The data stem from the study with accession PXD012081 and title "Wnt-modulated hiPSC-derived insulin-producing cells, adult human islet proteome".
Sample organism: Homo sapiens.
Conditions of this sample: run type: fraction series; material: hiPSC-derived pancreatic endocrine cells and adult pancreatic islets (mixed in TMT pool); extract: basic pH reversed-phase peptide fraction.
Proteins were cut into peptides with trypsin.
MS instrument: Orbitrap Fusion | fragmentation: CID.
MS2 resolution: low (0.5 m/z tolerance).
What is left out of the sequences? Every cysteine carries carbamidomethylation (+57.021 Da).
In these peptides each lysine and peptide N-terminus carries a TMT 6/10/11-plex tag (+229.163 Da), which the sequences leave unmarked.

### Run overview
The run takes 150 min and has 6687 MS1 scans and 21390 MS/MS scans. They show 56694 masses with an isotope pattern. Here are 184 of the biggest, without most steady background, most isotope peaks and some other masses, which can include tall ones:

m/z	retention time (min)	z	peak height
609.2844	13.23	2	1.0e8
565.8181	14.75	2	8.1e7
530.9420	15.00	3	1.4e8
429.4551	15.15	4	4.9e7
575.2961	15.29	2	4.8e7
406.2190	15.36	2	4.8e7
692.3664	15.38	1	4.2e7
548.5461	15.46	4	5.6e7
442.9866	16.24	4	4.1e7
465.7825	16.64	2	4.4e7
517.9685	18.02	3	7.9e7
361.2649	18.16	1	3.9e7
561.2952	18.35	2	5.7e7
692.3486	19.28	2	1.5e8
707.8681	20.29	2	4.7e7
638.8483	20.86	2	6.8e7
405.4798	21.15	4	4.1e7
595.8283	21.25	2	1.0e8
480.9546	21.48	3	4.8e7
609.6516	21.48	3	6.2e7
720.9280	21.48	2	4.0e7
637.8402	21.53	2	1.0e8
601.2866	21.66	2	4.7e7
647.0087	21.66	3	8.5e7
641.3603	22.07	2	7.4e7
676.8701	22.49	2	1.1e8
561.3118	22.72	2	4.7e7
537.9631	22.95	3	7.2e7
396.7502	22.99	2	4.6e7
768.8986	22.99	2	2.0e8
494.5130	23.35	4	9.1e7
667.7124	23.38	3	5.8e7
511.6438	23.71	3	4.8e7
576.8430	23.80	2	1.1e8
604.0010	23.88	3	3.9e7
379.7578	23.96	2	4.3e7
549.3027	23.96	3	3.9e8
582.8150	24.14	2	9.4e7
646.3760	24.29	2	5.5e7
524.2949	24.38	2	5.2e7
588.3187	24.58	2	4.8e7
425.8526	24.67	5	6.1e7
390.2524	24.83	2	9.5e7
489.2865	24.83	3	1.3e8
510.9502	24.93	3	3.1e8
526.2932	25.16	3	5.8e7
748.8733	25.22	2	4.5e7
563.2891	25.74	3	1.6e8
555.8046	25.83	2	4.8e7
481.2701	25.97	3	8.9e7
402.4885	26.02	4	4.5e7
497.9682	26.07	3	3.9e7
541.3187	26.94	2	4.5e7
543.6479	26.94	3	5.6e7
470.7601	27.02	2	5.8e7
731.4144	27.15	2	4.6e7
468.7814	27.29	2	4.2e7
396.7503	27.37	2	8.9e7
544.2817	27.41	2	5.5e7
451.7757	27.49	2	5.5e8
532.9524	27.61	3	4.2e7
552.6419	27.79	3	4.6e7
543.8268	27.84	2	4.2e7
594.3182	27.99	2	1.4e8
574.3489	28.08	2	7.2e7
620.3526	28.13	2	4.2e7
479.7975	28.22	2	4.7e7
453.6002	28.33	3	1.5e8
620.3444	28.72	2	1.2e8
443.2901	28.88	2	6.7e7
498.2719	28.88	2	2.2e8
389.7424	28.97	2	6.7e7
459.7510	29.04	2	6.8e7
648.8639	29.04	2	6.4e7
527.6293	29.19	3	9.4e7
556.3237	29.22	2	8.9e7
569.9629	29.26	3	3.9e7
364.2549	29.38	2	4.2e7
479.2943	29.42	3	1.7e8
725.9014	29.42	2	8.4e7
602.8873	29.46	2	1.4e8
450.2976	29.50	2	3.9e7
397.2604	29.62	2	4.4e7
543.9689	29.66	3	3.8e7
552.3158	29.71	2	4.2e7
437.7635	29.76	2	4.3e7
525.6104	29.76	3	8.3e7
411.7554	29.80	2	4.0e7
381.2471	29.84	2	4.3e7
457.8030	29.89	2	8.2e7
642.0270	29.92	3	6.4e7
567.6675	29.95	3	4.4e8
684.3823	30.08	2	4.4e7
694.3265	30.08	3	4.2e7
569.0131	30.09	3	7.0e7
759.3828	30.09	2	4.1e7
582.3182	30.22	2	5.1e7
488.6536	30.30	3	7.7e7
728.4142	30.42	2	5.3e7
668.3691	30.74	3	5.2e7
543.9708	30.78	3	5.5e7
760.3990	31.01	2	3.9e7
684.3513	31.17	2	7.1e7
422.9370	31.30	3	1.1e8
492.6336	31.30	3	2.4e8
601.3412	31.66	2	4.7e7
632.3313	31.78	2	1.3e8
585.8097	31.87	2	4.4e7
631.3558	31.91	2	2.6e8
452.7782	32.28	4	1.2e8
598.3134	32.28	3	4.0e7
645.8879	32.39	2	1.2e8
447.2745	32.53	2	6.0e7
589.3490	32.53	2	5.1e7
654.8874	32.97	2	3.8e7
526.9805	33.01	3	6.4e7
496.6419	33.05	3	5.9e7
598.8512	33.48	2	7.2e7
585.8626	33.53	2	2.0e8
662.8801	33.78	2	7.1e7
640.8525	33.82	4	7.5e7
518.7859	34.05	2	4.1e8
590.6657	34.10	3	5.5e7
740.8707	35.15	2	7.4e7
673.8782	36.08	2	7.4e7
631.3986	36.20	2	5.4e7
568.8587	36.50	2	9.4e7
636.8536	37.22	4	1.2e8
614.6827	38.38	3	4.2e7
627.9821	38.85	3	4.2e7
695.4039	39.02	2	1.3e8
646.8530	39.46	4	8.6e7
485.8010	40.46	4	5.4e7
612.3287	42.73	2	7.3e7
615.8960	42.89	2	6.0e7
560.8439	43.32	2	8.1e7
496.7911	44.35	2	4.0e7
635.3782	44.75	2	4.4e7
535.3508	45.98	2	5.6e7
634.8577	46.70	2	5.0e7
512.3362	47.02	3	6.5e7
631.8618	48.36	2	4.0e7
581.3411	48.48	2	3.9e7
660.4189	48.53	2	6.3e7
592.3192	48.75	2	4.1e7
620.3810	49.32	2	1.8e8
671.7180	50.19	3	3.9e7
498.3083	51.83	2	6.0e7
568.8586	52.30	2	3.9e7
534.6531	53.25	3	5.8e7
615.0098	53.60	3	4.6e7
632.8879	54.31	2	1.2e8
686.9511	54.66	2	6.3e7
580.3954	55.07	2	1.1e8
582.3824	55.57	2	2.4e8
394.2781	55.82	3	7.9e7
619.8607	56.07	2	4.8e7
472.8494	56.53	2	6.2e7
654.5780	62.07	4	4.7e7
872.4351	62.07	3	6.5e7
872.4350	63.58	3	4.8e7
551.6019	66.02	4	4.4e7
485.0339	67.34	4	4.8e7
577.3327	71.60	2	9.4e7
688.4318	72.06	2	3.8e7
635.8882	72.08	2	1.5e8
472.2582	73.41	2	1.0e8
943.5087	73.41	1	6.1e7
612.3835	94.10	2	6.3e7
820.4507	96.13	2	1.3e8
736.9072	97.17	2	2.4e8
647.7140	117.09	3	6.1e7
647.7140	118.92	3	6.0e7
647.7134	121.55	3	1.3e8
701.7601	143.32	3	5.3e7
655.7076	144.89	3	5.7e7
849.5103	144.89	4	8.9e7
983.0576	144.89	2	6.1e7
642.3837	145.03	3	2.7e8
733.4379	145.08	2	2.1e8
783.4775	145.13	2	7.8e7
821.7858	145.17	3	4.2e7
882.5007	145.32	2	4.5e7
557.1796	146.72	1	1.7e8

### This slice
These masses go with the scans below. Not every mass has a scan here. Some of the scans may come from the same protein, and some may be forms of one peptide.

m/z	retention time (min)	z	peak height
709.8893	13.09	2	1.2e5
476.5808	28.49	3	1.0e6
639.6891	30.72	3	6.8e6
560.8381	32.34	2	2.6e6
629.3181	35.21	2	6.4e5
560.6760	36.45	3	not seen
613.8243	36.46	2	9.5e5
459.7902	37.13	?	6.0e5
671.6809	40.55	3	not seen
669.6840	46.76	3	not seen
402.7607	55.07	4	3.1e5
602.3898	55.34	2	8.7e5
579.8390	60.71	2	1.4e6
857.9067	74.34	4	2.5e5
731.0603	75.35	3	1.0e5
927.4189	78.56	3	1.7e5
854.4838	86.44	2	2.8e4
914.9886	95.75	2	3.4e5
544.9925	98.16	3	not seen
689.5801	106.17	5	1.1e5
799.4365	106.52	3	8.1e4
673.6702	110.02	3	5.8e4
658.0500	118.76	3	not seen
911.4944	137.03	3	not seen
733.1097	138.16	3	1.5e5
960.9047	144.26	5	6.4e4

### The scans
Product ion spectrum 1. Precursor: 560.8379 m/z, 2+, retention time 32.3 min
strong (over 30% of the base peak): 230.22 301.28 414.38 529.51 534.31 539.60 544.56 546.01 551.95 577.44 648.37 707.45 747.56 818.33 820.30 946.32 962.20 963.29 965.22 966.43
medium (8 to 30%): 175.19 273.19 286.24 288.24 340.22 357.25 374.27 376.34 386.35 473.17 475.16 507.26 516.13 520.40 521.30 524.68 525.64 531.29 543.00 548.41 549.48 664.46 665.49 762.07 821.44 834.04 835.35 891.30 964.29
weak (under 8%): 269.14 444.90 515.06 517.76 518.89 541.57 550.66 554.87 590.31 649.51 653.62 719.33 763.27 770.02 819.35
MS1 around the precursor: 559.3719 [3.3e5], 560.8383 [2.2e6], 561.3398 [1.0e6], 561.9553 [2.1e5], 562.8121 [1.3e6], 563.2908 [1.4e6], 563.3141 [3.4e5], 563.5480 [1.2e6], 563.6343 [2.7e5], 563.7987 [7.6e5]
Ions assigned:
- y1, 175.19
- a1, 273.19
- y2-NH3, 286.24
- b1, 301.28
- y3-NH3, 357.25
- y3, 374.27
- a2, 386.35
- b2, 414.38
- y4, 473.17
- y5, 544.56
- prec-H2O^2, 551.95
- b3, 577.44
- b4, 648.37
- b4 M+1, 649.51
- y6, 707.45
- b5, 747.56
- y7, 820.30
- y7 M+1, 821.44
Hits:
  ALYAVAQR (99%)
From: F-box only protein 17 (FBXO17, Q96EF6)

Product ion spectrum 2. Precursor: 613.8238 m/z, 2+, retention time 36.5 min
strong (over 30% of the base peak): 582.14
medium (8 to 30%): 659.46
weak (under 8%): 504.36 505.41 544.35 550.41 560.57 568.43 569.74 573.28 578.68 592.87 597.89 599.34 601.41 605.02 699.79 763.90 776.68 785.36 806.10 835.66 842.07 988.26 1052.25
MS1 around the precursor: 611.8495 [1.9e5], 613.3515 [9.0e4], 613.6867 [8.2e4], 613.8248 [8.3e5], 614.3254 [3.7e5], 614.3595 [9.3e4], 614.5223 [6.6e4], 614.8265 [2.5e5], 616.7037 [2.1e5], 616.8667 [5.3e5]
Ions assigned:
- y4, 568.43
- prec-H2O^2, 605.02
- b4, 659.46
Hits:
  SLNDM(ox)FVR (90%)
From: Glypican-6 (GPC6, Q9Y625)

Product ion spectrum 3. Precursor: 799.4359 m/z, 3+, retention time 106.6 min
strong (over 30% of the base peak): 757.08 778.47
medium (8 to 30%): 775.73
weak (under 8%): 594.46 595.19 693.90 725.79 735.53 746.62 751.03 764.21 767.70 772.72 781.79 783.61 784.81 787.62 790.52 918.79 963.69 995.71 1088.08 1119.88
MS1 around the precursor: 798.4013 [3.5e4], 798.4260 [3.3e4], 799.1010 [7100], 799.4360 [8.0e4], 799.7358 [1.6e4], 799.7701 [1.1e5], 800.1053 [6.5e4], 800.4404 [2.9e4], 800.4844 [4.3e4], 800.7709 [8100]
Ions assigned:
- y9^2, 594.46
Hits:
  IM(ox)ASSPDM(ox)DLATVSALRK (60%)
From: Pyrroline-5-carboxylate reductase 1, mitochondrial (PYCR1, P32322), if the peptide is right

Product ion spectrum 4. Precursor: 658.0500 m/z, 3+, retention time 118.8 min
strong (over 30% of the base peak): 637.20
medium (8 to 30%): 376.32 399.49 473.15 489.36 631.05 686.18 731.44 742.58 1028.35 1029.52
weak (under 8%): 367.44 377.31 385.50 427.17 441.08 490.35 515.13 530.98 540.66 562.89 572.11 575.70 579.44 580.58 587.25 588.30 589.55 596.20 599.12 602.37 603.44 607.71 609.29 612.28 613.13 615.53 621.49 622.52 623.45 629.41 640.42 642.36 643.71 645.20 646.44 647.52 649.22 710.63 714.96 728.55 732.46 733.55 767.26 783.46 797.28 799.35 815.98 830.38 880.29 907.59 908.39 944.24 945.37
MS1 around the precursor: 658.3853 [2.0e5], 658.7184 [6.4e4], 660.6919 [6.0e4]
Ions assigned:
- y1, 376.32
- y1 M+1, 377.31
- b5^2, 399.49
- b6^2, 473.15
- y2, 489.36
- y8^2, 588.30
- y3, 602.37
- b9^2, 621.49
- b4-H2O, 642.36
- b10^2, 686.18
- y4, 731.44
- y4 M+1, 732.46
- b11^2, 742.58
- b5, 797.28
- y5, 830.38
Hits:
  M(ox)LLGHM(ox)PTVELLK (99%)
From: PCI domain-containing protein 2 (PCID2, Q5JVF3)

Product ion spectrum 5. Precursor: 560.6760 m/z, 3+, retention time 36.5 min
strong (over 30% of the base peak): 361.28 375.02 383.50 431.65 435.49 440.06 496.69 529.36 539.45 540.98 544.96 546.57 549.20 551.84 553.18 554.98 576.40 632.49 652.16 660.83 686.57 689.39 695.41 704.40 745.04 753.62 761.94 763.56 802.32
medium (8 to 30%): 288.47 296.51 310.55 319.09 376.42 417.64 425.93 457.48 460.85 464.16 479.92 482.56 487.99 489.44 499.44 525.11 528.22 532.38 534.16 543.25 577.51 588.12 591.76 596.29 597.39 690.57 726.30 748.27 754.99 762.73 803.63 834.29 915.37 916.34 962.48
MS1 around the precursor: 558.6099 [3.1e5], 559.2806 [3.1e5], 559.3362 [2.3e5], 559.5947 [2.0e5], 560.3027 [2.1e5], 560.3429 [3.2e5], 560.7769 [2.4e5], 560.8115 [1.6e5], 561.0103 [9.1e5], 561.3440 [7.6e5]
Ions assigned:
- y3, 361.28
- b4^2, 383.50
- b5^2, 440.06
- y4, 489.44
- b6^2, 496.69
- b2, 499.44
- b7^2, 553.18
- prec-H2O^3, 554.98
- y5, 576.40
- y5 M+1, 577.51
- y10^2, 591.76
- b8^2, 596.29
- y6, 689.39
- y6 M+1, 690.57
- b10^2, 704.40
- b11^2, 753.62
- y7, 802.32
- y8, 915.37
- y8 M+1, 916.34
Hits:
  LRHEILLSQSVR (99%)
From: Delta-1-pyrroline-5-carboxylate synthase (ALDH18A1, P54886)

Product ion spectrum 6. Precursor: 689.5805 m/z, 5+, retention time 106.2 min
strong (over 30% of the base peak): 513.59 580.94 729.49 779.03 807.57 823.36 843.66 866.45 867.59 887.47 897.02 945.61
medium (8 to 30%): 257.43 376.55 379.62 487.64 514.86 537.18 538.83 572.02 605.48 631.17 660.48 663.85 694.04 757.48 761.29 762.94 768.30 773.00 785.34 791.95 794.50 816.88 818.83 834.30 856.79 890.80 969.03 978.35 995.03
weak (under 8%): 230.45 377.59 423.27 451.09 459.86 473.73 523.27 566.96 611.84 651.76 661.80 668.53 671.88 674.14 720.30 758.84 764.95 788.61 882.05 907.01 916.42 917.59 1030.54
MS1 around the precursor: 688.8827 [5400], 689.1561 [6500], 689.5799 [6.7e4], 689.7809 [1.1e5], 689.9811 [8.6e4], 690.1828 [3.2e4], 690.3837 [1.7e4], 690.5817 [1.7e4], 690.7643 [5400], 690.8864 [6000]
Ions assigned:
- y2^2, 257.43
- y1, 376.55
- y1 M+1, 377.59
- y4^2, 379.62
- b4^2, 487.64
- y2, 513.59
- b5^2, 537.18
- y8^2, 631.17
- y3, 660.48
- y15^3, 663.85
- y4, 757.48
- b18^3, 794.50
- y11^2 or a3, 816.88
- b12^2, 856.79
- y5, 917.59
- y15^2, 995.03
- y16^2, 1030.54
Hits:
  QKEEVSPEAVGVTSQRPVFCPFHK (99%)
From: Transcription intermediary factor 1-alpha (TRIM24, O15164)

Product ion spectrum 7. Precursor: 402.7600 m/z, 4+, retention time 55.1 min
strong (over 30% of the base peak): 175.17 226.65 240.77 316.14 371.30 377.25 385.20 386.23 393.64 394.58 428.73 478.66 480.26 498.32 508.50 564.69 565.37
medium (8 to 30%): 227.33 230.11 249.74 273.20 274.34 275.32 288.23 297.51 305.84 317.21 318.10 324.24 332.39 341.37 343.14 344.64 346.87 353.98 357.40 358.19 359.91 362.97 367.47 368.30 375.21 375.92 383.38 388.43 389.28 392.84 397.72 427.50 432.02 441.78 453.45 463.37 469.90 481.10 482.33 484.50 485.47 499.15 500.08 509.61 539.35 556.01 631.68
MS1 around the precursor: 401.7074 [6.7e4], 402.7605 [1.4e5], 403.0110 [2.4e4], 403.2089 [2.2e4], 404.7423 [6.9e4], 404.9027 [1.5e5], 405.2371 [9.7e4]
Ions assigned:
- y1, 175.17
- b2^2, 240.77
- y4^2, 249.74
- y2, 288.23
- b1, 343.14
- b4^2 or y7^3, 377.25
- y5^2, 428.73
- b2, 480.26
- b2 M+1, 481.10
- y4, 498.32
- y4 M+1, 499.15
- y6^2, 508.50
- b5^2, 556.01
- y7^2, 564.69
Hits:
  LHLCKPLIR (99%)
From: PCI domain-containing protein 2 (PCID2, Q5JVF3)

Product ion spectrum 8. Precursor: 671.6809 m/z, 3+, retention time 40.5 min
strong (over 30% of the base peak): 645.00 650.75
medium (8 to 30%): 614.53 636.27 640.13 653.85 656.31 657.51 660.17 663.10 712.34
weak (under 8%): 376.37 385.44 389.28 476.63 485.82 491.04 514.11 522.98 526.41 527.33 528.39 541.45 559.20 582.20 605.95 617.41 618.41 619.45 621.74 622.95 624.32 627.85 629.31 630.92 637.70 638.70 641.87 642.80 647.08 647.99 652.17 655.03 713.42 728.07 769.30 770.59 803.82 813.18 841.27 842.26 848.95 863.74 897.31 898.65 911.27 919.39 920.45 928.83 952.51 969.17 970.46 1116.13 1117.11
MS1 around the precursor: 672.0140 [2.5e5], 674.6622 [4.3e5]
Ions assigned:
- y3, 389.28
- b3, 527.33
- b3 M+1, 528.39
- y10-NH3^2, 614.53
- b4, 656.31
- y6, 712.34
- y6 M+1, 713.42
- b5, 769.30
- y7, 841.27
- y7 M+1, 842.26
- y14^2, 848.95
- b6, 897.31
Hits:
  SPLELQM(ox)QEGEHTIR (99%)
From: GRB2-associated and regulator of MAPK protein 1 (GAREM1, Q9H706)

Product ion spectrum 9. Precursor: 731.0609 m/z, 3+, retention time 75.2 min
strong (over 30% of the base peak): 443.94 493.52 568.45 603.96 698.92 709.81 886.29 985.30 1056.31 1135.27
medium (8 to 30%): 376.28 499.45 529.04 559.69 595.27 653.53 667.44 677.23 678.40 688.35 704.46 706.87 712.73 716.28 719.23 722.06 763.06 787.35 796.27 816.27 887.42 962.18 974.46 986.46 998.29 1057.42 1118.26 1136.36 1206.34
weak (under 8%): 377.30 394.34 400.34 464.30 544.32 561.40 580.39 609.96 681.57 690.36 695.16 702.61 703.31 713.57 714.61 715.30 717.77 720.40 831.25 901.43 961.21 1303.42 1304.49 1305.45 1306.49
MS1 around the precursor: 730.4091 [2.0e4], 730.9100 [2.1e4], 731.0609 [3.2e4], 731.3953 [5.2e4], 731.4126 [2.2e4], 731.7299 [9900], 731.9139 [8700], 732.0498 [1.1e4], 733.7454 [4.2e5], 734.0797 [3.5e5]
Ions assigned:
- y1, 376.28
- y1 M+1, 377.30
- b8^2, 529.04
- y8^2 or b9-H2O^2, 568.45
- y3, 580.39
- y9^2, 603.96
- y10^2, 653.53
- y4, 667.44
- b4, 688.35
- y11^2, 702.61
- b12^2, 763.06
- b5, 787.35
- y5, 796.27
- b6, 886.29
- b6 M+1, 887.42
- b7, 985.30
- b7 M+1, 986.46
- b8, 1056.31
- b8 M+1, 1057.42
- y8, 1135.27
- y8 M+1, 1136.36
- y9, 1206.34
- y10, 1305.45
- y10 M+1, 1306.49
Hits:
  LSEEVVVAPNQESGM(ox)K (99%)
From: Zinc finger CCCH domain-containing protein 14 (ZC3H14, Q6PJT7)

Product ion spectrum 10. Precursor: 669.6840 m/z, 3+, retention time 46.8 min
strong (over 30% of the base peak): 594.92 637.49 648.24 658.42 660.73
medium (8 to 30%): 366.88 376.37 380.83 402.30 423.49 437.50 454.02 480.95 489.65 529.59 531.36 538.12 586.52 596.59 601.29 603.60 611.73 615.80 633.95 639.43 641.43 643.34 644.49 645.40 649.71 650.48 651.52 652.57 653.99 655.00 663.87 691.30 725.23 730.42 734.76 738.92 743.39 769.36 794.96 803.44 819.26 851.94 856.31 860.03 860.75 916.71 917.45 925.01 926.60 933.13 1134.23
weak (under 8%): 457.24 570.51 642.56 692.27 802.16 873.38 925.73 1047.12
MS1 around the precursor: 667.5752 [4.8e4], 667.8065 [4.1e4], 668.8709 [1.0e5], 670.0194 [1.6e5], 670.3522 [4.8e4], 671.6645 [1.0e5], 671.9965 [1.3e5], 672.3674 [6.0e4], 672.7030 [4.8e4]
Ions assigned:
- b4^2, 380.83
- y3, 402.30
- b5^2, 437.50
- b6^2, 480.95
- y4, 531.36
- b7^2, 538.12
- b8^2, 594.92
- b9^2, 658.42
- prec-H2O^3, 663.87
- y5, 691.30
- y5 M+1, 692.27
- b10^2, 738.92
- b11^2, 803.44
- y6, 819.26
- b12^2, 860.75
- b5, 873.38
Hits:
  RINFLSNNQCENIR (99%)
From: Origin recognition complex subunit 3 (ORC3, Q9UBD5)

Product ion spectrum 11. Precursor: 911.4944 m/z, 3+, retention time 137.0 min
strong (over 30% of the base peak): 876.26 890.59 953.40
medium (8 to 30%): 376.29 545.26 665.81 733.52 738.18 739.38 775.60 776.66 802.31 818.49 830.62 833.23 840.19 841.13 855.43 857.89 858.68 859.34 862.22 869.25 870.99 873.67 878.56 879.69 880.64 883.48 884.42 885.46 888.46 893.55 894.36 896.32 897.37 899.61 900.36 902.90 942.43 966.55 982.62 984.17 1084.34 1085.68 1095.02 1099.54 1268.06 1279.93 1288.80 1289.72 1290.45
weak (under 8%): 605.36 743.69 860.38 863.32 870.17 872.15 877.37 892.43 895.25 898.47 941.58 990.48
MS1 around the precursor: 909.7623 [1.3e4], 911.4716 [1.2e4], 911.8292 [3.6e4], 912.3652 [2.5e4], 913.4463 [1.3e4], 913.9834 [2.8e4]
Ions assigned: -
Hits: unidentified

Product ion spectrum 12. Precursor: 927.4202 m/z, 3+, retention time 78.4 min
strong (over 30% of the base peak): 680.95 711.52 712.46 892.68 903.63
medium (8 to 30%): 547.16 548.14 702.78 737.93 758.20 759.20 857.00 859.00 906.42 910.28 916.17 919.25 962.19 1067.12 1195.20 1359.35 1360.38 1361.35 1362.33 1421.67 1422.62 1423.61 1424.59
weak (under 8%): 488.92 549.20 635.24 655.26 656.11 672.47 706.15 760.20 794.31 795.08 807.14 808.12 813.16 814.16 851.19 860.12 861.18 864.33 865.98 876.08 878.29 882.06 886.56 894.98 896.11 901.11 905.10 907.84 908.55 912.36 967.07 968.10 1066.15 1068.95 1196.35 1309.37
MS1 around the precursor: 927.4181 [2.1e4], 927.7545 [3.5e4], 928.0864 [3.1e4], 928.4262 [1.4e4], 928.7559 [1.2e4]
Ions assigned:
- y4, 547.16
- b4, 635.24
- b5, 706.15
- b11^2, 711.52
- y6, 758.20
- y11, 1359.35
- b11, 1421.67
Hits:
  NSGFATCVQNLPDQCTPNPCDR (90%)
From: Growth arrest-specific protein 6 (GAS6, Q14393)

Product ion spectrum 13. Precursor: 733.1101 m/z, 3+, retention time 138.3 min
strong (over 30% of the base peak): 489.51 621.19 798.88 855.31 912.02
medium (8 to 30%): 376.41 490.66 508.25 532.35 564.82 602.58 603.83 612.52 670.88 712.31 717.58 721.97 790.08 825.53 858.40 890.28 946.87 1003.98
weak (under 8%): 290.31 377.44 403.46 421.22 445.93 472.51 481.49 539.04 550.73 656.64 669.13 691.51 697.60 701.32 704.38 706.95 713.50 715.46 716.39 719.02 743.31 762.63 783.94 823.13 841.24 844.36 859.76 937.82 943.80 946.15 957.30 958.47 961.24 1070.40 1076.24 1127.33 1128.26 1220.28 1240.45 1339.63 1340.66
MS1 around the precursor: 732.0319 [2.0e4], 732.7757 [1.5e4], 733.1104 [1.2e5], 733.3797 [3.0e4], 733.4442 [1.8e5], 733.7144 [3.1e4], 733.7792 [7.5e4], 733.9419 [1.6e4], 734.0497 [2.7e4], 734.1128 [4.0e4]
Ions assigned:
- y1, 376.41
- y1 M+1, 377.44
- y2, 489.51
- y2 M+1, 490.66
- b7^2, 508.25
- y3, 602.58
- b9^2, 621.19
- b10^2, 670.88
- b12^2, 798.88
- b13^2, 855.31
- y5, 858.40
- b14^2, 912.02
- b6, 943.80
Hits:
  THM(ox)LTNAILVQQIIK (99%)
From: Testis-expressed protein 10 (TEX10, Q9NXF1)

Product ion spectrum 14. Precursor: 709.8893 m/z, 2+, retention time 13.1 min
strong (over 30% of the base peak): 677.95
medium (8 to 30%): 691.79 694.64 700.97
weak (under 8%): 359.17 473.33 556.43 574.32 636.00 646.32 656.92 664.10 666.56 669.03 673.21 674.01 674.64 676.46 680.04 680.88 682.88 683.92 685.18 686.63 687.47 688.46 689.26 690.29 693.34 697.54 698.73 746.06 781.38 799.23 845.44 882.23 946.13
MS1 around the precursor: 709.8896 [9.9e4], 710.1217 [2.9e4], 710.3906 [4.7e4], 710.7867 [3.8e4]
Ions assigned:
- y2, 473.33
- b3, 574.32
- prec-H2O^2, 700.97
- b5-H2O, 781.38
- y5, 845.44
Hits:
  ESQPQM(ox)PK (90%)
From: Transcription intermediary factor 1-alpha (TRIM24, O15164)

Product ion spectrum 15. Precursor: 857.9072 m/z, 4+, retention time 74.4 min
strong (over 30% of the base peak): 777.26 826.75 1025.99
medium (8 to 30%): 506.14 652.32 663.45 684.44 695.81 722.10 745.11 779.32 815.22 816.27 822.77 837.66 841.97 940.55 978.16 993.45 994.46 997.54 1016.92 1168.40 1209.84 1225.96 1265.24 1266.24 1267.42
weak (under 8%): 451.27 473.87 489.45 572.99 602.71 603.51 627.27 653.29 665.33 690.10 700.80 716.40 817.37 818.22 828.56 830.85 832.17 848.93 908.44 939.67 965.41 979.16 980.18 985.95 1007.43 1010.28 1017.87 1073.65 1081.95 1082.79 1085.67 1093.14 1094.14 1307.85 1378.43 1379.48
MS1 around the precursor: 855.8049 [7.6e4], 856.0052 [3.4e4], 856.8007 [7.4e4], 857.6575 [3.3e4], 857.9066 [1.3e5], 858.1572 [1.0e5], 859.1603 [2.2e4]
Ions assigned:
- y8^2, 602.71
- b3, 652.32
- b3 M+1, 653.29
- y11^2, 777.26
- b4, 815.22
- b4 M+1, 816.27
- b5, 978.16
- b5 M+1, 979.16
- y6-NH3, 993.45
- y6, 1010.28
- y15^2, 1025.99
- y16^2, 1081.95
- y18^2, 1168.40
- b18^2, 1209.84
- y19^2, 1225.96
- b8, 1265.24
- b8 M+1, 1266.24
- b9, 1378.43
- b9 M+1, 1379.48
Hits:
  VCYYYDGDIGNYYYGQGHPM(ox)KPHR selected as M+1 (45%)
  VCYYYDGDIGNYYYGQ(deam)GHPM(ox)KPHR (30%)
  VCYYYDGDIGN(deam)YYYGQGHPM(ox)KPHR (10%)
  VCYYYDGDIGNYYYGQGHP(ox)MKPHR selected as M+1 (10%)
From: Histone deacetylase 2 (HDAC2, Q92769)

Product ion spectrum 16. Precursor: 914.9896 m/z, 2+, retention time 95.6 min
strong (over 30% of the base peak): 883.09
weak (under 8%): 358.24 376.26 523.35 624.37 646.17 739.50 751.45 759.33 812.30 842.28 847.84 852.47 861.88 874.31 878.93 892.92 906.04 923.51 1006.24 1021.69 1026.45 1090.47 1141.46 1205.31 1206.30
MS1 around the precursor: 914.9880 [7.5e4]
Ions assigned:
- y1, 376.26
- y2, 523.35
- y3, 624.37
- prec-H2O^2, 906.04
Hits:
  QQCLM(ox)ALDTFK (90%)
From: CCAAT/enhancer-binding protein zeta (CEBPZ, Q03701)

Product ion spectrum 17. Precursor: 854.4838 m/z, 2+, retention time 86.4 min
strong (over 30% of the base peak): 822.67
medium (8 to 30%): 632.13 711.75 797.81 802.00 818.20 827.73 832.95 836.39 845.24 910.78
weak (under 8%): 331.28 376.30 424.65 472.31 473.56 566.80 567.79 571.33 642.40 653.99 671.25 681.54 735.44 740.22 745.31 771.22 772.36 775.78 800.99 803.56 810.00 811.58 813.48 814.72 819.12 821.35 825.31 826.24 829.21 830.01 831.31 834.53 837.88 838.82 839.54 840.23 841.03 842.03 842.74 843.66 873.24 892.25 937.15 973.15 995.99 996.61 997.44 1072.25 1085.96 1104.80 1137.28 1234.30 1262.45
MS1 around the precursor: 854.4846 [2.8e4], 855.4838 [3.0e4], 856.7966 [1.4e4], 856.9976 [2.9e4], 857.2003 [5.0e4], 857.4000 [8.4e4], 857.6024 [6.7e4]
Ions assigned:
- a1, 331.28
- y1, 376.30
- b3, 571.33
- b4, 642.40
- y4, 735.44
- prec-H2O^2, 845.24
Hits:
  EIVAESDVM(ox)LK (90%)
From: Cytosolic 5'-nucleotidase 3A (NT5C3A, Q9H0P0)

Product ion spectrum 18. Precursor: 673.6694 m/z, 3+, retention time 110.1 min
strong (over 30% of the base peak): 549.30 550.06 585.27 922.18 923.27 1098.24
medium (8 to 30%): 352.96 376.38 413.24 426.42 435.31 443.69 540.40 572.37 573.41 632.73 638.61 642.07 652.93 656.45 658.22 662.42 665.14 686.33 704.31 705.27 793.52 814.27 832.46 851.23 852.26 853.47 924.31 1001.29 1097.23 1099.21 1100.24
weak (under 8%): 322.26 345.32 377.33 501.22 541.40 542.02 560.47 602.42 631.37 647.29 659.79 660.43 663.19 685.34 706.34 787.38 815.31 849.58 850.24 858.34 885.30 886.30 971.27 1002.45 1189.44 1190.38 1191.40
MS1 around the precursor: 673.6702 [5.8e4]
Ions assigned:
- y2, 322.26
- y3, 435.31
- y7^2, 443.69
- y9-H2O^2, 540.40
- y9^2, 549.30
- y4, 572.37
- y10^2, 585.27
- b3, 647.29
- y11^2, 658.22
- y5, 685.34
- b4-H2O, 686.33
- b4, 704.31
- y6, 814.27
- b13^2, 849.58
- b5, 851.23
- y7, 885.30
- b6, 922.18
- b14^2, 923.27
Hits:
  ECQGFAPDAELHIFR (99%)
From: Membrane-bound transcription factor site-1 protease (MBTPS1, Q14703)

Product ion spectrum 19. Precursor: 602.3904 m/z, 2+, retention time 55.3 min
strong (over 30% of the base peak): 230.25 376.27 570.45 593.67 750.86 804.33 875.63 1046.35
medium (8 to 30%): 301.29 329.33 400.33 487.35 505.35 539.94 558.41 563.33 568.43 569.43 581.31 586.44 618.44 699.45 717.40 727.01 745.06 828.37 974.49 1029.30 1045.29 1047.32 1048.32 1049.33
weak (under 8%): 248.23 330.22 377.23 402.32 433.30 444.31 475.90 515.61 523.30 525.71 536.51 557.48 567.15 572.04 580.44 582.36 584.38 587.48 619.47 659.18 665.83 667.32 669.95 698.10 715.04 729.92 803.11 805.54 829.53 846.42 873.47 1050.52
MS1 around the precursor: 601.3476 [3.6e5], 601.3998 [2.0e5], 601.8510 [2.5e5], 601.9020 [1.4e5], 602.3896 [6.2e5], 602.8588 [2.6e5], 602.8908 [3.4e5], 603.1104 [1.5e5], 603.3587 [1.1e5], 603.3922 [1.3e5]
Ions assigned:
- a1, 301.29
- b1, 329.33
- y1, 376.27
- y1 M+1, 377.23
- b2, 400.33
- b3, 487.35
- y2, 505.35
- a4, 558.41
- b4-H2O, 568.43
- b4, 586.44
- b4 M+1, 587.48
- prec-H2O^2, 593.67
- y3, 618.44
- y3 M+1, 619.47
- b5, 699.45
- y4, 717.40
- y6, 875.63
Hits:
  VASVLEK (99%)
From: SH3 domain-binding protein 4 (SH3BP4, Q9P0V3)

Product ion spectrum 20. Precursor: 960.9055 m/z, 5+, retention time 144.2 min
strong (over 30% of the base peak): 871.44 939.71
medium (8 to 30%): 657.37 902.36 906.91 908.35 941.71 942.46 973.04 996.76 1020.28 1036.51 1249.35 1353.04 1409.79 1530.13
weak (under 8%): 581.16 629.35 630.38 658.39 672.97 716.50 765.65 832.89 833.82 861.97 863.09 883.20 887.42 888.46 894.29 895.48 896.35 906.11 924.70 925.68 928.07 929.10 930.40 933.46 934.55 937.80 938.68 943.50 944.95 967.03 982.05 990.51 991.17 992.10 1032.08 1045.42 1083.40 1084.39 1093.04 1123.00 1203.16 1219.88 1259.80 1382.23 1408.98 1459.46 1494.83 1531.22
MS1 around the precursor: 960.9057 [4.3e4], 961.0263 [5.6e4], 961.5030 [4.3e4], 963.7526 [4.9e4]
Ions assigned:
- y4, 657.37
- y4 M+1, 658.39
- y12^2, 871.44
- b7, 895.48
- y13^2, 906.91
- y14^2, 942.46
- y5-H2O, 996.76
- b22^2, 1259.80
- b24^2, 1353.04
- b28^2, 1530.13
Hits:
  SSDTSSTSPLNSSASQEELHQDEGLVAAPIVSNSEKPIAK selected as M+2 (75%)
  SSDTSSTSPLN(deam)SSASQEELHQDEGLVAAPIVSNSEKPIAK selected as M+1 (5%)
A deamidated peptide is hard to tell from a heavier isotope of the unmodified one.
From: Zinc finger protein 318 (ZNF318, Q5VUA4), if the peptide is right

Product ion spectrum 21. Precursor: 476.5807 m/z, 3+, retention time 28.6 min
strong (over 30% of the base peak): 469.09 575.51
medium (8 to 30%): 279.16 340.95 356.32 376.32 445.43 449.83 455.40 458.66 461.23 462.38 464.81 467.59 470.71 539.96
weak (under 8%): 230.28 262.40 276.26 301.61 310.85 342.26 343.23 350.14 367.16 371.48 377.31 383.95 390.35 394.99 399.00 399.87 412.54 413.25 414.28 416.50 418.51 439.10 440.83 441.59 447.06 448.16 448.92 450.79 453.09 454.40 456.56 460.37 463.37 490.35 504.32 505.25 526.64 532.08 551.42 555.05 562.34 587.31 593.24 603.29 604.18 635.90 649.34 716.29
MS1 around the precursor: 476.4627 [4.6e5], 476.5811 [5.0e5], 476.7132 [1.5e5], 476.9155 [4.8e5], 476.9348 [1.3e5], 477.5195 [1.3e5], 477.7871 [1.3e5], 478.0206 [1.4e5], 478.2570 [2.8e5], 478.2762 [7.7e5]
Ions assigned: -
Hits: no confident match

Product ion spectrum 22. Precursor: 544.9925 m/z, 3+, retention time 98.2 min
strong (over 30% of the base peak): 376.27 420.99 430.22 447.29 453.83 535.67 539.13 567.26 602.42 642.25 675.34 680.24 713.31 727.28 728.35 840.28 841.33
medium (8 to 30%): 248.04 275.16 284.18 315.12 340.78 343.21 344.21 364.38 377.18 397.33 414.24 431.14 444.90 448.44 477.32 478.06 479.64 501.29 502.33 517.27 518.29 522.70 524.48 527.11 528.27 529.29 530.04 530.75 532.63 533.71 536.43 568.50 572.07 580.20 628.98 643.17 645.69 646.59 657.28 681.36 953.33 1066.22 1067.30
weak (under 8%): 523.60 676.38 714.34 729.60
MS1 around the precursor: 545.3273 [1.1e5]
Ions assigned:
- y5^2, 284.18
- a1, 315.12
- y6^2, 340.78
- b1 or y3, 343.21
- y7^2, 397.33
- b6^2, 420.99
- y4 or b2, 430.22
- y8^2, 453.83
- b7^2, 477.32
- b3, 501.29
- y9^2, 518.29
- b8^2, 533.71
- prec-H2O^3, 539.13
- y5, 567.26
- b4-H2O, 580.20
- y11^2 or b9^2, 602.42
- y12^2 or b10^2, 645.69
- y6, 680.24
- y6 M+1, 681.36
- b5, 727.28
- b5 M+1, 728.35
- b12^2, 729.60
- b6, 840.28
- b7, 953.33
Hits:
  ISAPELLLHSPAR (99%)
From: Zinc finger protein 318 (ZNF318, Q5VUA4)

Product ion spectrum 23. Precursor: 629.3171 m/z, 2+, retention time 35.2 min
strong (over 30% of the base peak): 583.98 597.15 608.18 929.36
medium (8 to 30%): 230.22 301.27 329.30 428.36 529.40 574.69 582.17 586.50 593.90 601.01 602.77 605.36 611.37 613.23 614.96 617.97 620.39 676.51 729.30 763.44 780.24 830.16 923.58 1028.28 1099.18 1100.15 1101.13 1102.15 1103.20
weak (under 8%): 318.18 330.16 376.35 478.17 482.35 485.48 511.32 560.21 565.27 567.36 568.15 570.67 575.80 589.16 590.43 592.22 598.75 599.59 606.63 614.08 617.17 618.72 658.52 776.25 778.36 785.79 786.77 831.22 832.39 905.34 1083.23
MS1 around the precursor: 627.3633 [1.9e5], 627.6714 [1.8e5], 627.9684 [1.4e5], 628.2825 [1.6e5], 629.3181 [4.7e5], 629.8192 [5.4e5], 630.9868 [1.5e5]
Ions assigned:
- a1, 301.27
- y2-NH3, 318.18
- b1, 329.30
- b2, 428.36
- y3-NH3, 478.17
- b3-H2O, 511.32
- b3, 529.40
- y4-NH3, 565.27
- y4, 582.17
- prec-H2O^2, 620.39
- b4-H2O, 658.52
- b4, 676.51
- y5, 729.30
- b5, 763.44
- b6, 923.58
- y7, 929.36
Hits:
  VVTFSCCR (99%)
From: Rho GTPase-activating protein 8 (ARHGAP8, P85298)

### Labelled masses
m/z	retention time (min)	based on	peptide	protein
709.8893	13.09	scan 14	ESQPQM(ox)PK	TRIM24
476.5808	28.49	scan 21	unknown	-
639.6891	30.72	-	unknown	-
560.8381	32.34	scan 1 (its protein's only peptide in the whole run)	ALYAVAQR	FBXO17 (rests on one peptide)
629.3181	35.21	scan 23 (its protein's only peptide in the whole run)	VVTFSCCR	ARHGAP8 (rests on one peptide)
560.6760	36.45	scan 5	LRHEILLSQSVR	ALDH18A1
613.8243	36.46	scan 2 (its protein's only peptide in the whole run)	SLNDM(ox)FVR	GPC6 (rests on one peptide)
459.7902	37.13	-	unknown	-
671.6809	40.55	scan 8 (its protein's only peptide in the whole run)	SPLELQM(ox)QEGEHTIR	GAREM1 (rests on one peptide)
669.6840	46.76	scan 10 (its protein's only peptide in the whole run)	RINFLSNNQCENIR	ORC3 (rests on one peptide)
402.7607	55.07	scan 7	LHLCKPLIR	PCID2
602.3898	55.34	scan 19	VASVLEK	SH3BP4
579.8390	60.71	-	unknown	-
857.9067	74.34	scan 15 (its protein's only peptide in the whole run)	VCYYYDGDIGNYYYGQGHPM(ox)KPHR selected as M+1 (modification uncertain)	HDAC2 (rests on one peptide)
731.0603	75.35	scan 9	LSEEVVVAPNQESGM(ox)K	ZC3H14
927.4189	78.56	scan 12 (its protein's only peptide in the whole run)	NSGFATCVQNLPDQCTPNPCDR	GAS6 (rests on one peptide)
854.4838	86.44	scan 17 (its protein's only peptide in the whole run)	EIVAESDVM(ox)LK	NT5C3A (rests on one peptide)
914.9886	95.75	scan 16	QQCLM(ox)ALDTFK	CEBPZ
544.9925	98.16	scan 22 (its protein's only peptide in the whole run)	ISAPELLLHSPAR	ZNF318 (rests on one peptide)
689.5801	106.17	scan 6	QKEEVSPEAVGVTSQRPVFCPFHK	TRIM24
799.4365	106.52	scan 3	IM(ox)ASSPDM(ox)DLATVSALRK (uncertain)	PYCR1, if the peptide is right
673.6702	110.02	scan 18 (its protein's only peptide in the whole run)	ECQGFAPDAELHIFR	MBTPS1 (rests on one peptide)
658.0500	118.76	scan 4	M(ox)LLGHM(ox)PTVELLK	PCID2
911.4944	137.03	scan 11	unknown	-
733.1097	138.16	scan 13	THM(ox)LTNAILVQQIIK	TEX10
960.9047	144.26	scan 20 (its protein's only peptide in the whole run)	SSDTSSTSPLNSSASQEELHQDEGLVAAPIVSNSEKPIAK selected as M+2 (uncertain)	ZNF318, if the peptide is right (rests on one peptide)

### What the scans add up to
- Scans 4 and 7: 2 peptides of PCI domain-containing protein 2 (PCID2, Q5JVF3). These scans cover residues 185-193 and 260-272 of its 399 residues.
- Scans 6 and 14: 2 peptides of Transcription intermediary factor 1-alpha (TRIM24, O15164). These scans cover residues 204-227 and 429-436 of its 1050 residues.